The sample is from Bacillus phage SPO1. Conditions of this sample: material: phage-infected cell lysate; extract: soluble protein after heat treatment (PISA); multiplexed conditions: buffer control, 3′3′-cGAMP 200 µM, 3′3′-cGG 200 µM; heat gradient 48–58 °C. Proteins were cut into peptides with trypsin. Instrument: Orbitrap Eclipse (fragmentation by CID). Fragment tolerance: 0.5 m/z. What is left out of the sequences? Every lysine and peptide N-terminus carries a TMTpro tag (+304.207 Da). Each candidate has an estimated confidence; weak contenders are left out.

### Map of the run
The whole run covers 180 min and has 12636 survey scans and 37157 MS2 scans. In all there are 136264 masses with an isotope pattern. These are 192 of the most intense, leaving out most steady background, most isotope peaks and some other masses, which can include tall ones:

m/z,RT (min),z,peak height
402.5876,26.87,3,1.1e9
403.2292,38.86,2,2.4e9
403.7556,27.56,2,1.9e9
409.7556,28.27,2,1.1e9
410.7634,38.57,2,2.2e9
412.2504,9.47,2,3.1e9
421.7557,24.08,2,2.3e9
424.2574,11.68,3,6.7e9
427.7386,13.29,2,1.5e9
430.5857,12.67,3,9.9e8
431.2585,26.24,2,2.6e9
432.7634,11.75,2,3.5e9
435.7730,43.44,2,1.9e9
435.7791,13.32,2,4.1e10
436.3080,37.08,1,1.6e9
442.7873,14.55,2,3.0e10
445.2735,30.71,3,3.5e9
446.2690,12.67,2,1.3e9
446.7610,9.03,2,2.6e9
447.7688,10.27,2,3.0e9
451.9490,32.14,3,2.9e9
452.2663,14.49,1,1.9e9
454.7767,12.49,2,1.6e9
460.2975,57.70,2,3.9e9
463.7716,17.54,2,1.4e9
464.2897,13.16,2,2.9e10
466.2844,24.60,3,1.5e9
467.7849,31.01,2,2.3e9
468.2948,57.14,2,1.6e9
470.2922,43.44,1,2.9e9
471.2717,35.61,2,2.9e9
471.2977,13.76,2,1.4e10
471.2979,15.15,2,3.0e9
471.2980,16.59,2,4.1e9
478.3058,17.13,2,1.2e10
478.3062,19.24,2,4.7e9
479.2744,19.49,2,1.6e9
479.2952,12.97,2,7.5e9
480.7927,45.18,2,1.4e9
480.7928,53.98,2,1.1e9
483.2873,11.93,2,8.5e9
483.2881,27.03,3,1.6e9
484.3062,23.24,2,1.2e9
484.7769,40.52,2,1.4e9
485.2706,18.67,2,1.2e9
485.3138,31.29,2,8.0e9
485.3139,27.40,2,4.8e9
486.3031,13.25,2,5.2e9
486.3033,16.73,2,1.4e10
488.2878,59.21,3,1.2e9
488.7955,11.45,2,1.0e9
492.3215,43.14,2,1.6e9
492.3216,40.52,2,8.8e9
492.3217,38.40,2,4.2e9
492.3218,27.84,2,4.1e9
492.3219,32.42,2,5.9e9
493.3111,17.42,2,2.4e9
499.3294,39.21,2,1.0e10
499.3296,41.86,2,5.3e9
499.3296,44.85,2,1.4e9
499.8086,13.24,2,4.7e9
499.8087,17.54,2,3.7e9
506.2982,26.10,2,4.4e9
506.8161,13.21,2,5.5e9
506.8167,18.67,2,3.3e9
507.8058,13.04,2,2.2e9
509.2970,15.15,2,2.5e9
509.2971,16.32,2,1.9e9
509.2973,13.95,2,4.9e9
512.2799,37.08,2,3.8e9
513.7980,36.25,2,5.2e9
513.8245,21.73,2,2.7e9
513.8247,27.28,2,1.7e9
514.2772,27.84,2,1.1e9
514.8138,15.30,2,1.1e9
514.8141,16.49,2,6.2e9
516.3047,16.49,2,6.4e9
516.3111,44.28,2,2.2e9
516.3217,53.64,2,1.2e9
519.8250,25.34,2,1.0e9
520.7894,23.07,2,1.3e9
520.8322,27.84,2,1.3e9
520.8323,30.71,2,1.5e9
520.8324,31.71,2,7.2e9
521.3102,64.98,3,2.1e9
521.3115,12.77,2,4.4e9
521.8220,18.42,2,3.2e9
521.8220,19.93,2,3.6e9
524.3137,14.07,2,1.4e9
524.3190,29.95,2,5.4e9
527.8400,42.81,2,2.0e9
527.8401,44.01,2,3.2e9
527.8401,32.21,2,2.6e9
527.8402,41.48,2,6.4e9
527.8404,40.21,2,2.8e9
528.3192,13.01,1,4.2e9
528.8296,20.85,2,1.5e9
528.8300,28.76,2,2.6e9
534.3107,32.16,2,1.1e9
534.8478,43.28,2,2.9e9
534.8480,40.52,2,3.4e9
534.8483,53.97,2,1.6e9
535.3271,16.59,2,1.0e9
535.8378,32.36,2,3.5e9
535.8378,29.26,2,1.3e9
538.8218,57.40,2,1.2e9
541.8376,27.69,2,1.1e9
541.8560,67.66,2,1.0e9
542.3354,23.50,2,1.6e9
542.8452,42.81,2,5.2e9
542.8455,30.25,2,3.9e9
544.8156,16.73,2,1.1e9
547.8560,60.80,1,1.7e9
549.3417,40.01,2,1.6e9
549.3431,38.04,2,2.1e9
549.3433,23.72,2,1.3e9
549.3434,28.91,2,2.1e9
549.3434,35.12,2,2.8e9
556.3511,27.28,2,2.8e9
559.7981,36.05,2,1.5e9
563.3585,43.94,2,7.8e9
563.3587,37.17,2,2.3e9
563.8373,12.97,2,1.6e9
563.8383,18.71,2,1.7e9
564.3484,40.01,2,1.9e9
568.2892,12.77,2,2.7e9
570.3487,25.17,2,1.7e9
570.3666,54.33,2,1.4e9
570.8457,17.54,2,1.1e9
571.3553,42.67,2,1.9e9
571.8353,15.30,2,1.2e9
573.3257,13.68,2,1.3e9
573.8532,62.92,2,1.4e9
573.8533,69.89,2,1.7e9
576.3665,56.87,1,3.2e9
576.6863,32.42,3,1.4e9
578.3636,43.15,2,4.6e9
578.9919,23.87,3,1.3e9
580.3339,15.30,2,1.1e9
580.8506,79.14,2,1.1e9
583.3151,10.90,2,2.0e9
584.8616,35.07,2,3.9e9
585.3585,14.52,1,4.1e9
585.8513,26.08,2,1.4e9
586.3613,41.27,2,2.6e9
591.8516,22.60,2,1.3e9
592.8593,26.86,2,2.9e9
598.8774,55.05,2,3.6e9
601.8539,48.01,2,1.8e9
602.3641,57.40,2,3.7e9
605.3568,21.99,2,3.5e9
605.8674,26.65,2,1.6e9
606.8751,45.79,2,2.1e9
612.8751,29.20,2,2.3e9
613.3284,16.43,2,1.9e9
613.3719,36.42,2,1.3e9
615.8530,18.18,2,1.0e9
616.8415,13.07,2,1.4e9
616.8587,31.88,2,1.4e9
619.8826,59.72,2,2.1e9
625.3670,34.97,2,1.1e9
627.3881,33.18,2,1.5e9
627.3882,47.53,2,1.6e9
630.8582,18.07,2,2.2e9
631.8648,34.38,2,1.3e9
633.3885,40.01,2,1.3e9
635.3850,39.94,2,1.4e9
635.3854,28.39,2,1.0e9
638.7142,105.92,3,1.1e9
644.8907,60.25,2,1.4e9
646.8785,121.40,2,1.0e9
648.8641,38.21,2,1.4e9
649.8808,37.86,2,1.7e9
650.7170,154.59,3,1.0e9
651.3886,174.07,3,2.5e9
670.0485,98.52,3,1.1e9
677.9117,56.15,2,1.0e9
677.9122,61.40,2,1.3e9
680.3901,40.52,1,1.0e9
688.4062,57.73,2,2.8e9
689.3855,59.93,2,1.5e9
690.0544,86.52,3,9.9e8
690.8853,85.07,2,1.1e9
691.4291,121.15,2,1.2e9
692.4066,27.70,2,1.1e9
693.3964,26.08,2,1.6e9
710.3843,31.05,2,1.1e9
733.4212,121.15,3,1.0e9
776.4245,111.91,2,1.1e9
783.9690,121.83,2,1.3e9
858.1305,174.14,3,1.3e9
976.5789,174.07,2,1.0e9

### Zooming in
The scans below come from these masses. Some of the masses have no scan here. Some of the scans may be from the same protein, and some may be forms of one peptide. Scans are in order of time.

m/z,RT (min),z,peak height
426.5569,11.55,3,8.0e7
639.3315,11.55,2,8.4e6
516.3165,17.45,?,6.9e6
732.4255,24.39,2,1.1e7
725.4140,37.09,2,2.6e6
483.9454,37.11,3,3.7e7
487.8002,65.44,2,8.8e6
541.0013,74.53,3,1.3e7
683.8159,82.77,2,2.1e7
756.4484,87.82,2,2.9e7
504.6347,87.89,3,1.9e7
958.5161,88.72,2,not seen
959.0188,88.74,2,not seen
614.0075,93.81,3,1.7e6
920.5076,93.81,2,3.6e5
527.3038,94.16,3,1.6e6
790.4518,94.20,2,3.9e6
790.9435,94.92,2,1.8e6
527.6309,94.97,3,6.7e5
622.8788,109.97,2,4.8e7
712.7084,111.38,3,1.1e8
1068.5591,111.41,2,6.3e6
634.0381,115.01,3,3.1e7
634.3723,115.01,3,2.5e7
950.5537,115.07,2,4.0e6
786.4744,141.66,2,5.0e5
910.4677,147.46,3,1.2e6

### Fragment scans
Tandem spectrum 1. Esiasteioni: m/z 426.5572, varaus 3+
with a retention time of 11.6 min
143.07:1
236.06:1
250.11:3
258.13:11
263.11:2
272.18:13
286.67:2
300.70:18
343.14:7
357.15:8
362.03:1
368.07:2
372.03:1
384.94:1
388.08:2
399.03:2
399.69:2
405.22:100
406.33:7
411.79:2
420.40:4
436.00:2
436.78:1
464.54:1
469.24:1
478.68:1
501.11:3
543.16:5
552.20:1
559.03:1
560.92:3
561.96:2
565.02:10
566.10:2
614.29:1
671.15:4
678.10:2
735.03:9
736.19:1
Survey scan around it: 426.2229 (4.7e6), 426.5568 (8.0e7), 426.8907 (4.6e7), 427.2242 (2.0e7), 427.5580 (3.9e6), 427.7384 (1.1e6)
Assigned peaks: 436.00 -> y3 +NM(+15.99)R; 565.02 -> y4 +E; 678.10 -> y5 +L; 735.03 -> y6 +G; 368.07 -> y6^2; 543.16 -> b2 +TH; 272.18 -> b2^2; 300.70 -> b3^2 +G; 357.15 -> b4^2 +L; 420.40 -> precursor-18^3; 566.10 -> y4 M+1; 736.19 -> y6 M+1
Possible peptides:
  THGLENM(+15.99)R - 99%

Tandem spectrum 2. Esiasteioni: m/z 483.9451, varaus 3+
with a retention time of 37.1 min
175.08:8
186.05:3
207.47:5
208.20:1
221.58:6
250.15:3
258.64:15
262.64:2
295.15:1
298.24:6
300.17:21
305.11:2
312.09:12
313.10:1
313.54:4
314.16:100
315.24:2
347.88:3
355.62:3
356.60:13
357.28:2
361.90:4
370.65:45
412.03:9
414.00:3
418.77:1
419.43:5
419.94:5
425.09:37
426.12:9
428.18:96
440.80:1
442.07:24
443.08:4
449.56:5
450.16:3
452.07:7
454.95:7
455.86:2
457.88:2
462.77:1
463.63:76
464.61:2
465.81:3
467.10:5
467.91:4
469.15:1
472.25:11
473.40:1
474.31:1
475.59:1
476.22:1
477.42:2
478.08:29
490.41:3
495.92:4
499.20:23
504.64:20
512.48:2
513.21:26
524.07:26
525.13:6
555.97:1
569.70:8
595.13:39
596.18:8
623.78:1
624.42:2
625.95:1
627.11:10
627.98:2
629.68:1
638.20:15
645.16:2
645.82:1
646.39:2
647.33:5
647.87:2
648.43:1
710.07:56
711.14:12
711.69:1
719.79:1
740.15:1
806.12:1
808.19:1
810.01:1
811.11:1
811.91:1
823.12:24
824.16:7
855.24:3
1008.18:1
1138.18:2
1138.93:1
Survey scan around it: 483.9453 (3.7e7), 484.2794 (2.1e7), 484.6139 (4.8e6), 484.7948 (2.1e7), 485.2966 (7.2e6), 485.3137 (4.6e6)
Assigned peaks: 175.08 -> y1 +R; 312.09 -> y2 +H; 425.09 -> y3 +I; 524.07 -> y4 +V; 595.13 -> y5 +A; 298.24 -> y5^2; 710.07 -> y6 +D; 355.62 -> y6^2; 823.12 -> y7 +L; 412.03 -> y7^2; 442.07 -> b1 +H; 221.58 -> b1^2; 499.20 -> b2 +G; 250.15 -> b2^2; 627.11 -> b3 +Q; 314.16 -> b3^2; 370.65 -> b4^2 +L; 855.24 -> b5 +D; 428.18 -> b5^2; 463.63 -> b6^2 +A; 513.21 -> b7^2 +V; 569.70 -> b8^2 +I; 638.20 -> b9^2 +H; 414.00 -> a1; 478.08 -> precursor-18^3; 426.12 -> y3 M+1; 443.08 -> b1 M+1; 525.13 -> y4 M+1; 596.18 -> y5 M+1; 627.98 -> b3 M+1; 711.14 -> y6 M+1; 824.16 -> y7 M+1
Possible peptides:
  HGQLDAVIHR - 99%

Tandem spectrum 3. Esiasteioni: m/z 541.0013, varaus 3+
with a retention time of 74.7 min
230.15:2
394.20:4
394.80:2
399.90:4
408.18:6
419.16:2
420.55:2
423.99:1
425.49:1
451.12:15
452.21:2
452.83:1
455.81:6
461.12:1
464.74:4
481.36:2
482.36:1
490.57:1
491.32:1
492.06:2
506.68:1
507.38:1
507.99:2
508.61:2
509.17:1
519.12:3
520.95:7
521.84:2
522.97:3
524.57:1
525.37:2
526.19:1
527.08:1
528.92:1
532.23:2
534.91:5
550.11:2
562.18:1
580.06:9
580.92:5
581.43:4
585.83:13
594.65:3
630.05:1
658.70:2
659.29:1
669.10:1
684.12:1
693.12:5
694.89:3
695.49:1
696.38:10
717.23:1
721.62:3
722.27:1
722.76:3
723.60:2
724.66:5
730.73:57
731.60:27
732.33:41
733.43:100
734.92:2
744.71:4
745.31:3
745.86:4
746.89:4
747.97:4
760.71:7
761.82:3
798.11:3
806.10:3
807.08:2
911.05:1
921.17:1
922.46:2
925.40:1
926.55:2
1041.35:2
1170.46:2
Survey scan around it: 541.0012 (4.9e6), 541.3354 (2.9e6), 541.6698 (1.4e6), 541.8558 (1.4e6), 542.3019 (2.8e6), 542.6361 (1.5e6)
Assigned peaks: 451.12 -> y1 +K; 580.06 -> y2 +E; 693.12 -> y3 +I; 408.18 -> b4^2; 464.74 -> b5^2 +L; 1041.35 -> b6 +I; 585.83 -> b7^2 +E; 534.91 -> precursor-18^3; 452.21 -> y1 M+1
Possible peptides:
  RPQELIEK - 98%

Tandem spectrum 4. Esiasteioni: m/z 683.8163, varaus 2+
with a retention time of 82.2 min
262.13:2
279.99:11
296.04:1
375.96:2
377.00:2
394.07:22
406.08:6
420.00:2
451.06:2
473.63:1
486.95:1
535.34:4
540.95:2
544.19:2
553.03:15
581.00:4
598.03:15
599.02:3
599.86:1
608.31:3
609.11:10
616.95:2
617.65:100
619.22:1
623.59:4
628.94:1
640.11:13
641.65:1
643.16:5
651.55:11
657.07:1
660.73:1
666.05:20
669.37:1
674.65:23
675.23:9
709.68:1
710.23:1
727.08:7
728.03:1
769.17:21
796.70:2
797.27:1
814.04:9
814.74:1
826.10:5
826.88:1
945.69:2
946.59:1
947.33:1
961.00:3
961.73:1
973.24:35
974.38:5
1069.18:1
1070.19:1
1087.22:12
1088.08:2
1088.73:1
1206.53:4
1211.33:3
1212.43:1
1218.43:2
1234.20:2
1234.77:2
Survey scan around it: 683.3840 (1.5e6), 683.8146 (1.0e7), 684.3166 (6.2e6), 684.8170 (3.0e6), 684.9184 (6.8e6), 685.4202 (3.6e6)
Assigned peaks: 279.99 -> y2 +M(+15.99)N; 394.07 -> y3 +N; 598.03 -> y5 +GF; 727.08 -> y6 +E; 814.04 -> y7 +S; 961.00 -> y8 +F; 406.08 -> b1 +T; 553.03 -> b2 +F; 640.11 -> b3 +S; 769.17 -> b4 +E; 826.10 -> b5 +G; 973.24 -> b6 +F; 1087.22 -> b7 +N; 375.96 -> y3-18; 581.00 -> y5-17; 674.65 -> precursor-18^2; 599.02 -> y5 M+1; 728.03 -> y6 M+1; 974.38 -> b6 M+1; 1088.08 -> b7 M+1
Possible peptides:
  TFSEGFNM(+15.99)N - 99%

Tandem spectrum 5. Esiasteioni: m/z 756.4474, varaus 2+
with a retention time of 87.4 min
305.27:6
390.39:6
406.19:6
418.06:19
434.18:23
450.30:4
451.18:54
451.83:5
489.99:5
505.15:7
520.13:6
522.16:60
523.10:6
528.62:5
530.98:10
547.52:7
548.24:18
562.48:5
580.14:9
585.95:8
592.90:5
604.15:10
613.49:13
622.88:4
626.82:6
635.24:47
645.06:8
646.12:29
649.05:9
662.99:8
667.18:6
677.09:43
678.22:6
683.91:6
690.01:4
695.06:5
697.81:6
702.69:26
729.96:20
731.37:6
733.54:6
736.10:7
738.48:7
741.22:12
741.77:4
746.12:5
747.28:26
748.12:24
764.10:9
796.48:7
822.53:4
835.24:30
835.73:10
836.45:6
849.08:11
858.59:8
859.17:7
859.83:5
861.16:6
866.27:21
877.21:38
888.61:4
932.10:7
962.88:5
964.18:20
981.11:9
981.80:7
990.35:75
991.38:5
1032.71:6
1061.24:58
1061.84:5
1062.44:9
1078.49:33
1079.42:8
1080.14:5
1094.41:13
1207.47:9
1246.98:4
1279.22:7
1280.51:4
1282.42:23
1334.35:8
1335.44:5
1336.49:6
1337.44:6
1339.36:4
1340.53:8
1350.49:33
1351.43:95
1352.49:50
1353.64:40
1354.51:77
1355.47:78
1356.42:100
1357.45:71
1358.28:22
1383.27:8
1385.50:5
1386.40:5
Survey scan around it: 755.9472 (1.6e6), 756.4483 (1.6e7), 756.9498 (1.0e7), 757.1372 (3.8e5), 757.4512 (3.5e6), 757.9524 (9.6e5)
Assigned peaks: 451.18 -> y1 +K; 522.16 -> y2 +A; 635.24 -> y3 +L; 835.24 -> y5 +SL; 418.06 -> y5^2; 964.18 -> y6 +E; 1078.49 -> y7 +N; 548.24 -> b2 +EN; 677.09 -> b3 +E; 764.10 -> b4 +S; 877.21 -> b5 +L; 990.35 -> b6 +L; 1061.24 -> b7 +A; 505.15 -> y2-17; 731.37 -> y4-17; 746.12 -> b4-18; 859.17 -> b5-18; 406.19 -> a1; 520.13 -> a2; 649.05 -> a3; 434.18 -> b1 or y1-17; 530.98 -> b2-17 or y7-18^2; 747.28 -> precursor-18^2; 523.10 -> y2 M+1; 678.22 -> b3 M+1; 991.38 -> b6 M+1; 1079.42 -> y7 M+1
Possible peptides:
  ENESLLAK - 99%

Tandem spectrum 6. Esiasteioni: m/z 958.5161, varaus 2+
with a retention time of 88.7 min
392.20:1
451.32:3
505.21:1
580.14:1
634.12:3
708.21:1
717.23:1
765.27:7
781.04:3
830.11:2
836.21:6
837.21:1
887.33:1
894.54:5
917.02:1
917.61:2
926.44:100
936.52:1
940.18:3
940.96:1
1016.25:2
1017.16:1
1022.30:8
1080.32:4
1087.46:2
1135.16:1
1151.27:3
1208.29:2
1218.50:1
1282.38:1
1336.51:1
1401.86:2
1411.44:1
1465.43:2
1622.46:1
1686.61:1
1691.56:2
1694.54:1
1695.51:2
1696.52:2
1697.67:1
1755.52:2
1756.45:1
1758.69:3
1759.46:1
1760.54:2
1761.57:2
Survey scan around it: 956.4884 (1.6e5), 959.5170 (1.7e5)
Assigned peaks: 451.32 -> y1 +K; 765.27 -> y5; 836.21 -> y6 +A; 1022.30 -> y8 +GE; 781.04 -> b4; 894.54 -> b5 +I; 1080.32 -> b7 +GE; 1151.27 -> b8 +A; 837.21 -> y6 M+1
Possible peptides:
  SIEM(+15.99)IGEAGGAEK - 99%

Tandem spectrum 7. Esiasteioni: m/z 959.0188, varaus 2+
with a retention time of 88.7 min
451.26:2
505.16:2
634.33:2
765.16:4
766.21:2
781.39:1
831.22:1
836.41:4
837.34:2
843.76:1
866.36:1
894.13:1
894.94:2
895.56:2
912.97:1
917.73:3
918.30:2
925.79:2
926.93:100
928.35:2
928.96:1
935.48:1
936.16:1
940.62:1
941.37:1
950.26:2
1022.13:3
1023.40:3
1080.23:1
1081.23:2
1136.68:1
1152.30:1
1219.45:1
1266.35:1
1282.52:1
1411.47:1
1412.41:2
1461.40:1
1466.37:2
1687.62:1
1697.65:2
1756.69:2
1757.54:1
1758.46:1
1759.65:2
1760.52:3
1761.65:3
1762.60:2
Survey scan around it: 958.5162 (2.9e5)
Assigned peaks: 765.16 -> y5; 836.41 -> y6 +A; 505.16 -> b2 +SI; 766.21 -> y5 M+1; 837.34 -> y6 M+1
Possible peptides:
  SIEM(+15.99)IGEAGGAEK at M+1 - 65%

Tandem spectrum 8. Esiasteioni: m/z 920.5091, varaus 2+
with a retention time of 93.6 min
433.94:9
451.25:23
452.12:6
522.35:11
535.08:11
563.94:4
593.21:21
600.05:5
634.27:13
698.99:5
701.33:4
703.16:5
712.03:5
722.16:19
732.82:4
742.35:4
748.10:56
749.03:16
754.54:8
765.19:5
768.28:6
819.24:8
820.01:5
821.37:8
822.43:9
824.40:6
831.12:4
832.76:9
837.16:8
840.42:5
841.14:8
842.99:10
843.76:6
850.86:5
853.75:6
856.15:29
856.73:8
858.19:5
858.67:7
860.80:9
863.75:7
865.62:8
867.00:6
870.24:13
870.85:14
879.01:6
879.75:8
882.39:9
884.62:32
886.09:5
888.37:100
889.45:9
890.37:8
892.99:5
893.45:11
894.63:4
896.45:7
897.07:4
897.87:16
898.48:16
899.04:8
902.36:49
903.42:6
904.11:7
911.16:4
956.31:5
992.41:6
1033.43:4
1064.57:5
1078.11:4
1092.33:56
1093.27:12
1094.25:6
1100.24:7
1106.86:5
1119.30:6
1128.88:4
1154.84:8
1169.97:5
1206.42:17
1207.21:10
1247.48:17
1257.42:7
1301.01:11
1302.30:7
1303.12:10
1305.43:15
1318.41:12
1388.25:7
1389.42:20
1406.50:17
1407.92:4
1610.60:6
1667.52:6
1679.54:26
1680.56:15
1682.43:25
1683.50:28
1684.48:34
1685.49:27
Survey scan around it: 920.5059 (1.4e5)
Assigned peaks: 593.21 -> y3 +AAK; 722.16 -> y4 +E; 1092.33 -> y7 +PSW; 1206.42 -> y8 +N; 1305.43 -> y9 +V; 1406.50 -> y10 +T; 433.94 -> b1 +E; 535.08 -> b2 +T; 634.27 -> b3 +V; 748.10 -> b4 +N; 1247.48 -> b8; 1318.41 -> b9 +A; 1389.42 -> b10 +A; 1100.24 -> b7-18; 749.03 -> b4 M+1; 1093.27 -> y7 M+1
Possible peptides:
  ETVNPSWEAAK - 99%

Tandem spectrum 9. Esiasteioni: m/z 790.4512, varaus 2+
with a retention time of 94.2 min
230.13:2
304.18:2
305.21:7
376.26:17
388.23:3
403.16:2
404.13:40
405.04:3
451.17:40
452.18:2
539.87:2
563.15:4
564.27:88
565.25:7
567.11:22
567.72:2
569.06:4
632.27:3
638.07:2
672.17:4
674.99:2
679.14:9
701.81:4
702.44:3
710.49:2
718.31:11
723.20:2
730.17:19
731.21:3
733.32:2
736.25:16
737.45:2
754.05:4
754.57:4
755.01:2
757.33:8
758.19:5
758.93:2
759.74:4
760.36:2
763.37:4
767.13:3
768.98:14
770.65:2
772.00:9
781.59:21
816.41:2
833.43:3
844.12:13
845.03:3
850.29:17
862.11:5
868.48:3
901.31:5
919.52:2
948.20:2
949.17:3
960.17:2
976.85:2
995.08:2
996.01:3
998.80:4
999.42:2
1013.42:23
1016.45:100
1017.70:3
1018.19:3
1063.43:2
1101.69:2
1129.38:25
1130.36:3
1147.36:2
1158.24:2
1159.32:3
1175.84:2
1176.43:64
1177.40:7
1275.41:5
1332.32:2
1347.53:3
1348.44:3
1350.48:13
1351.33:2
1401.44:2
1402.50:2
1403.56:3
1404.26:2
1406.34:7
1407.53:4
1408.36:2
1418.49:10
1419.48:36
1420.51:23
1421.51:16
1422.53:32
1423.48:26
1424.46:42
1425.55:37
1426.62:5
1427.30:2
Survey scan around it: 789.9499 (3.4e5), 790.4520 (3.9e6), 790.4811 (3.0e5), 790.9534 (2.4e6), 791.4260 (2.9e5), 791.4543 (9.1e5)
Assigned peaks: 451.17 -> y1 +K; 564.27 -> y2 +I; 679.14 -> y3 +D; 736.25 -> y4 +G; 850.29 -> y5 +N; 1013.42 -> y6 +Y; 1176.43 -> y7 +Y; 404.13 -> b1 +V; 567.11 -> b2 +Y; 730.17 -> b3 +Y; 901.31 -> b5 +NG; 1016.45 -> b6 +D; 1129.38 -> b7 +I; 718.31 -> y4-18; 1159.32 -> y7-17; 376.26 -> a1; 781.59 -> precursor-18^2; 405.04 -> b1 M+1; 452.18 -> y1 M+1; 565.25 -> y2 M+1; 731.21 -> b3 M+1; 737.45 -> y4 M+1; 1130.36 -> b7 M+1; 1177.40 -> y7 M+1
Possible peptides:
  VYYNGDIK - 99%

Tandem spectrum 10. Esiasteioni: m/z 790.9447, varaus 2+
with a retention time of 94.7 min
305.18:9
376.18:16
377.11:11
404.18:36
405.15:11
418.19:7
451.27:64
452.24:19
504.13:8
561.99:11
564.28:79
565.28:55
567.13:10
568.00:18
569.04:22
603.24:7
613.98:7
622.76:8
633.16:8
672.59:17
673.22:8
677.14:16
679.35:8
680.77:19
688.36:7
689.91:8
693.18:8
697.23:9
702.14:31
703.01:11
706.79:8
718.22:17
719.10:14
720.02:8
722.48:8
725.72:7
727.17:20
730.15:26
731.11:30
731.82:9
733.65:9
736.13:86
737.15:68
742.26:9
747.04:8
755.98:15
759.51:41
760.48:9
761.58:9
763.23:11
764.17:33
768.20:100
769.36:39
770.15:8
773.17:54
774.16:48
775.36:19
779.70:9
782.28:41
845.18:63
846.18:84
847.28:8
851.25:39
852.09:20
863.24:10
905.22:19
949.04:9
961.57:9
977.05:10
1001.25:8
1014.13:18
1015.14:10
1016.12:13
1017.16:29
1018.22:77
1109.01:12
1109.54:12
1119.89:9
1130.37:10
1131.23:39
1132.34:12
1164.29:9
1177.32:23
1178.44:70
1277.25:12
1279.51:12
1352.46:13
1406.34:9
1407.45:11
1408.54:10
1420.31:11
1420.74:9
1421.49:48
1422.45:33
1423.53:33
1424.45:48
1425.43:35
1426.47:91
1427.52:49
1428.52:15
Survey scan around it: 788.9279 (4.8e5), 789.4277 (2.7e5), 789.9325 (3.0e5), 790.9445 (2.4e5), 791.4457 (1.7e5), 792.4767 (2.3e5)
Compared with scan 9, this peptide measures about 0.99 Da heavier. Shared peaks include scan 9's b1, b2, b3, y1, y2, y3 and y4.
Assigned peaks: 451.27 -> y1 +K; 564.28 -> y2 +I; 679.35 -> y3 +D; 736.13 -> y4 +G; 851.25 -> y5 +N(+0.98); 1177.32 -> y7 +YY; 404.18 -> b1 +V; 567.13 -> b2 +Y; 730.15 -> b3 +Y; 845.18 -> b4 +N(+0.98); 1017.16 -> b6 +GD; 1130.37 -> b7 +I; 376.18 -> a1; 702.14 -> a3; 405.15 -> b1 M+1; 452.24 -> y1 M+1; 852.09 -> y5 M+1
Possible peptides:
  VYYN(+0.98)GDIK - 99%

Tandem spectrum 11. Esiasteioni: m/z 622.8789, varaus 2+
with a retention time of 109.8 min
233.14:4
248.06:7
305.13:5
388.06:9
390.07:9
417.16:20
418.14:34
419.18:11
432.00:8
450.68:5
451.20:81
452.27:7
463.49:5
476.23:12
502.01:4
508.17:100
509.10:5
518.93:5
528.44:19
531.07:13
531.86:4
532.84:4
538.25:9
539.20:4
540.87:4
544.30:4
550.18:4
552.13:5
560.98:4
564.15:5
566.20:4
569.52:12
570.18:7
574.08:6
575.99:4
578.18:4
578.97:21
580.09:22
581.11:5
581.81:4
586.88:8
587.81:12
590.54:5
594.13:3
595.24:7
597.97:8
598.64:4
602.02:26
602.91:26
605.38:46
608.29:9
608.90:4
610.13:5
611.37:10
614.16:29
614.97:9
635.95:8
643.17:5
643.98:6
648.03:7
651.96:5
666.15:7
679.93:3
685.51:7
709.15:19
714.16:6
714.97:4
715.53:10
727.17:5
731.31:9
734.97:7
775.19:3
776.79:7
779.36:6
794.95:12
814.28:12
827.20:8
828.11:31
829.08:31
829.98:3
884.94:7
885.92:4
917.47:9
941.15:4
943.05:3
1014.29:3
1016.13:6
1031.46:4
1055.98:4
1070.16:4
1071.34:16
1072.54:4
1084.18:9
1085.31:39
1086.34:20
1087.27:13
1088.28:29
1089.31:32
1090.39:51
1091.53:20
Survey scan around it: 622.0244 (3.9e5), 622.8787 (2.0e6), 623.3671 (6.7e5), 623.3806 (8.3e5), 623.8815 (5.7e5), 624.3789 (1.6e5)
Assigned peaks: 417.16 -> y3 +IER; 643.17 -> y5 +PE; 714.16 -> y6 +A; 827.20 -> y7 +L; 418.14 -> b1 +L; 531.07 -> b2 +L; 602.02 -> b3 +A; 828.11 -> b5 +PE; 390.07 -> a1; 419.18 -> b1 M+1
Possible peptides:
  LLAPEIER - 90%

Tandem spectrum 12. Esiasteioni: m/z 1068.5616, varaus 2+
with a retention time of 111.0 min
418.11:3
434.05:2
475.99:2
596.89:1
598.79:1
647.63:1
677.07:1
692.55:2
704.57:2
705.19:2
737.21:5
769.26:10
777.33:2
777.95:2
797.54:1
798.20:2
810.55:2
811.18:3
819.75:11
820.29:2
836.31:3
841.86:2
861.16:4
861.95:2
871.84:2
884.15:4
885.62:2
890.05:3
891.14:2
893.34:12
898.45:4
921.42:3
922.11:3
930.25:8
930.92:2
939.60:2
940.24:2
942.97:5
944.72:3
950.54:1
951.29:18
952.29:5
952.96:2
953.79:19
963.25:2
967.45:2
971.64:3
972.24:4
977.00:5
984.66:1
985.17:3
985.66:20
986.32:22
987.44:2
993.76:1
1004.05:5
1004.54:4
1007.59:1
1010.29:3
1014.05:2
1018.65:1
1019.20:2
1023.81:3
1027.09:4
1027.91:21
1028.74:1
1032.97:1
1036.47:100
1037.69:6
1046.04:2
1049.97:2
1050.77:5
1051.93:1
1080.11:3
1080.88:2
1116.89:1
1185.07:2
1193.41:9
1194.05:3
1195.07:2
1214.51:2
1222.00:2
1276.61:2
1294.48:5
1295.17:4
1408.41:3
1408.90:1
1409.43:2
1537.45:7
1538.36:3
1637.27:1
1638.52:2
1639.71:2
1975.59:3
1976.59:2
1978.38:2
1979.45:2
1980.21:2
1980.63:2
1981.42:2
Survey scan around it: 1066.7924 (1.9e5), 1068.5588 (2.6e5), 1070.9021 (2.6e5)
Assigned peaks: 942.97 -> y8; 737.21 -> b1 +K; 836.31 -> b2 +V; 951.29 -> b3 +D; 1193.41 -> b5 +EI; 1294.48 -> b6 +T; 1408.41 -> b7 +N; 1537.45 -> b8 +E; 769.26 -> b8^2; 1638.52 -> b9 +T; 819.75 -> b9^2; 893.34 -> b10^2 +M(+15.99); 986.32 -> b12^2 +GQ; 952.29 -> b3 M+1; 1538.36 -> b8 M+1; 1639.71 -> b9 M+1
Possible peptides:
  KVDEITNETM(+15.99)GQF - 99%

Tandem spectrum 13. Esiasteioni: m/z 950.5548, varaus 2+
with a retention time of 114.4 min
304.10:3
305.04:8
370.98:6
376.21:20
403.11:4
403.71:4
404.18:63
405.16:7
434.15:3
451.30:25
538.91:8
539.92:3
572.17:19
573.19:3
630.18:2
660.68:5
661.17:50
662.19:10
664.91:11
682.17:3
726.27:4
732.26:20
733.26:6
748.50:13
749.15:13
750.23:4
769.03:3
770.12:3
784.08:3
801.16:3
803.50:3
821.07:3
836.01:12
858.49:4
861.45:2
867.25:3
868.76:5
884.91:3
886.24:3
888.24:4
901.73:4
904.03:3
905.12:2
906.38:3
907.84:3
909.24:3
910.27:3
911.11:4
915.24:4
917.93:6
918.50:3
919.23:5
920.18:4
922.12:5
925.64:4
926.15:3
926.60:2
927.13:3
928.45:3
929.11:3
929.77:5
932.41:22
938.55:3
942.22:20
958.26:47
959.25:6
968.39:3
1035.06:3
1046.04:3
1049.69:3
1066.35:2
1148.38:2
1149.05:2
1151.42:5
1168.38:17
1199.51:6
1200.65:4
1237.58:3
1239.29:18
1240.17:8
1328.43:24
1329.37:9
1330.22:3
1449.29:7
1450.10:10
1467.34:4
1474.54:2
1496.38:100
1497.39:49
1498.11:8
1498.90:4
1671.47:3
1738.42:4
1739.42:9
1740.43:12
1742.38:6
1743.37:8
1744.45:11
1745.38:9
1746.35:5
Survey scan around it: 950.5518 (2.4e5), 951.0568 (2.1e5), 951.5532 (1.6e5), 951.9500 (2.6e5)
Assigned peaks: 451.30 -> y1 +K; 661.17 -> y3 +PL; 732.26 -> y4 +A; 861.45 -> y5 +E; 958.26 -> y6 +P; 1328.43 -> y10; 664.91 -> y10^2; 1496.38 -> y12 +PA; 748.50 -> y12^2; 404.18 -> b1 +V; 572.17 -> b3 +PA; 770.12 -> b5 +PT; 942.22 -> b7 +GD; 1168.38 -> b9 +PE; 1239.29 -> b10 +A; 434.15 -> y1-17; 376.21 -> a1; 405.16 -> b1 M+1; 573.19 -> b3 M+1; 662.19 -> y3 M+1; 733.26 -> y4 M+1; 959.25 -> y6 M+1; 1240.17 -> b10 M+1; 1329.37 -> y10 M+1; 1497.39 -> y12 M+1
Possible peptides:
  VPAPTGDPEAPLK - 99%

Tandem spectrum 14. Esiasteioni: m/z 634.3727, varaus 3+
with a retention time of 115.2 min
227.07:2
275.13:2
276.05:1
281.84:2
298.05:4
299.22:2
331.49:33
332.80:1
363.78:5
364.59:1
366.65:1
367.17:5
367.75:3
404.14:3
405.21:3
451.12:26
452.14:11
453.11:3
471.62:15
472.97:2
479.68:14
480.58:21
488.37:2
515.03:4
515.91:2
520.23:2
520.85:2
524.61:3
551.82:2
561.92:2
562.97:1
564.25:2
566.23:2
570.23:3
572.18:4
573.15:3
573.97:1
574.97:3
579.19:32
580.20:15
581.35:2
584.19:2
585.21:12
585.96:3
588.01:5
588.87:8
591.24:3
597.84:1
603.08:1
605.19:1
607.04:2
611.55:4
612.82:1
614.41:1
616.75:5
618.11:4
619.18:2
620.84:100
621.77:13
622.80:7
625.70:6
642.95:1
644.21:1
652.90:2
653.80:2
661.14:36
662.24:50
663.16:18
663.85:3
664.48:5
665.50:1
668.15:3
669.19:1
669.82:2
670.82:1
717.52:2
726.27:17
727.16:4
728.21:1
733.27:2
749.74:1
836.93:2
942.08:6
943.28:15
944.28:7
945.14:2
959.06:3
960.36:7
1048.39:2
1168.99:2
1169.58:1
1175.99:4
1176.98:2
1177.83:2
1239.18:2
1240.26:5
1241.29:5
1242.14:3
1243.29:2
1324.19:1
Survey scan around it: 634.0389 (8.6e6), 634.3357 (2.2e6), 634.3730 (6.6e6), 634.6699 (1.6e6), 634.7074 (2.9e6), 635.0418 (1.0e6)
Assigned peaks: 451.12 -> y1 +K; 661.14 -> y3 +PL; 331.49 -> y3^2; 479.68 -> y6^2 +PEA; 404.14 -> b1 +V; 572.18 -> b3 +PA; 471.62 -> b7^2; 520.23 -> b8^2 +P; 585.21 -> b9^2 +E; 452.14 -> y1 M+1
Possible peptides:
  VPAPTGDPEAPLK at M+1 - 99%

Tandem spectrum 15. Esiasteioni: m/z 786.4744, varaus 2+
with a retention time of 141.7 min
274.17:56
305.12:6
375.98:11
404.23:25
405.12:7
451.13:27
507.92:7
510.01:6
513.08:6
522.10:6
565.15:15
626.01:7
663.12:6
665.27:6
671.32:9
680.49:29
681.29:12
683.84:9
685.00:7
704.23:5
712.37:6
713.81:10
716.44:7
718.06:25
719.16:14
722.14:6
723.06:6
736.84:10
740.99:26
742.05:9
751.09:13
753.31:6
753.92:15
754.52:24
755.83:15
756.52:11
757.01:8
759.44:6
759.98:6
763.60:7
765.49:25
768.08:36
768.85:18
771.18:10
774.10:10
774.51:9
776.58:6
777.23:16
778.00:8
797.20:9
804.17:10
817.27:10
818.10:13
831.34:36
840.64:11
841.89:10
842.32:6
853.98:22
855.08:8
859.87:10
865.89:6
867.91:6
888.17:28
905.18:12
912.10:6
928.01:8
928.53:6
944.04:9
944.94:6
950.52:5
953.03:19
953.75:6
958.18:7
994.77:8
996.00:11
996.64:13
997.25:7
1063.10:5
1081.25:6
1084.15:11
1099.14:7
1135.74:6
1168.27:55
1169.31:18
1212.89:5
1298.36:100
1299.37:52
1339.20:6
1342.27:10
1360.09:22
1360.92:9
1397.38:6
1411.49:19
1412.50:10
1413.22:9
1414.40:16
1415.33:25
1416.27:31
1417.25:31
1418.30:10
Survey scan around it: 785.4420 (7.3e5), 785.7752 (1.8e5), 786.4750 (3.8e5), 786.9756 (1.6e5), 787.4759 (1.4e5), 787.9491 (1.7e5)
Assigned peaks: 274.17 -> y2 +VR; 740.99 -> y7; 1081.25 -> y10 +QVL; 1168.27 -> y11 +S; 718.06 -> b4; 831.34 -> b5 +L; 888.17 -> b6 +G; 1298.36 -> b10; 1397.38 -> b11 +V; 375.98 -> a1; 777.23 -> precursor-18^2; 719.16 -> b4 M+1; 742.05 -> y7 M+1; 1169.31 -> y11 M+1; 1299.37 -> b10 M+1
Possible peptides:
  VSQVLGPVVDVR - 98%

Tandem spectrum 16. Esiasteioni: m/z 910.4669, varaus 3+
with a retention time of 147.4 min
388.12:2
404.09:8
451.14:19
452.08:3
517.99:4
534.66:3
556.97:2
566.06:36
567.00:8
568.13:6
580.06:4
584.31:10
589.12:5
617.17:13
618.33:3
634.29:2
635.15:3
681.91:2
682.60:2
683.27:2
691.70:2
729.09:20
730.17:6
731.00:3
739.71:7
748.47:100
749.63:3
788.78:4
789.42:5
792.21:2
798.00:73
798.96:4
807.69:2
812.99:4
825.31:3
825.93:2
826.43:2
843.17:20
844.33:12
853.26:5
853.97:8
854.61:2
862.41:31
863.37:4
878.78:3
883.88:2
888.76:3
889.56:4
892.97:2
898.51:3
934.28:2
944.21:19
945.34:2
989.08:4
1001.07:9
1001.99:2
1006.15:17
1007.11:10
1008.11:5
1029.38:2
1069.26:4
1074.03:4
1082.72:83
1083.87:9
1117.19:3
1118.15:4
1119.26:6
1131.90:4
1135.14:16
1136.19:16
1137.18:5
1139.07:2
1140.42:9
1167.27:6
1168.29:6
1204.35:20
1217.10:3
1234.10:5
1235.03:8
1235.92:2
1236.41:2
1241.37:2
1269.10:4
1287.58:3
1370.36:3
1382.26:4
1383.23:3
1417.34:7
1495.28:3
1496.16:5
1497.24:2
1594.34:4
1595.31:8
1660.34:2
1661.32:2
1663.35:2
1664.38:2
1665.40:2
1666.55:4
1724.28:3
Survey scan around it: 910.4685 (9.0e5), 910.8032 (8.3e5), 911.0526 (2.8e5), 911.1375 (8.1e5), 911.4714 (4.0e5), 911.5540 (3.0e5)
Assigned peaks: 451.14 -> y1 +K; 566.06 -> y2 +D; 729.09 -> y3 +Y; 843.17 -> y4 +N; 1006.15 -> y5 +Y; 1135.14 -> y6 +E; 404.09 -> b1 +V; 1167.27 -> b8; 584.31 -> b8^2; 748.47 -> b11^2 +TNL; 798.00 -> b12^2 +V; 862.41 -> b13^2 +E; 944.21 -> b14^2 +Y; 1001.07 -> b15^2 +N; 1082.72 -> b16^2 +Y; 1140.42 -> b17^2 +D; 452.08 -> y1 M+1; 567.00 -> y2 M+1; 730.17 -> y3 M+1; 844.33 -> y4 M+1; 1007.11 -> y5 M+1
Possible peptides:
  VDYGTNNVTNLVEYNYDK - 99%

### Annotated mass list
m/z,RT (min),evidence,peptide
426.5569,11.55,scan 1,THGLENM(+15.99)R
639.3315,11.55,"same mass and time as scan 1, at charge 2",THGLENM(+15.99)R
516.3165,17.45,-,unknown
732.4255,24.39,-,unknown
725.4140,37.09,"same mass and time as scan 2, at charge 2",HGQLDAVIHR
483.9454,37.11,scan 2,HGQLDAVIHR
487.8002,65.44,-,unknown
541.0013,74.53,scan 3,RPQELIEK
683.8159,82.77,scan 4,TFSEGFNM(+15.99)N
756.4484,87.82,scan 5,ENESLLAK
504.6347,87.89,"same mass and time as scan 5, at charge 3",ENESLLAK
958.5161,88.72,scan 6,SIEM(+15.99)IGEAGGAEK
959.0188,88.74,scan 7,SIEM(+15.99)IGEAGGAEK at M+1 (uncertain)
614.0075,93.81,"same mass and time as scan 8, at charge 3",ETVNPSWEAAK
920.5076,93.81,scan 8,ETVNPSWEAAK
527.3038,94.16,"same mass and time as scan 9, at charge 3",VYYNGDIK
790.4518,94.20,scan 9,VYYNGDIK
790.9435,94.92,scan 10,VYYN(+0.98)GDIK
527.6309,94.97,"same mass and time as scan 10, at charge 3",VYYN(+0.98)GDIK
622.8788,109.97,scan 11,LLAPEIER
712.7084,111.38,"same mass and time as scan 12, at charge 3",KVDEITNETM(+15.99)GQF
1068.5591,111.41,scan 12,KVDEITNETM(+15.99)GQF
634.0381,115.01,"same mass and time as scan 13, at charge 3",VPAPTGDPEAPLK
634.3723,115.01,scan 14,VPAPTGDPEAPLK at M+1
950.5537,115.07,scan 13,VPAPTGDPEAPLK
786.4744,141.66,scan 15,VSQVLGPVVDVR
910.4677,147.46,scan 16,VDYGTNNVTNLVEYNYDK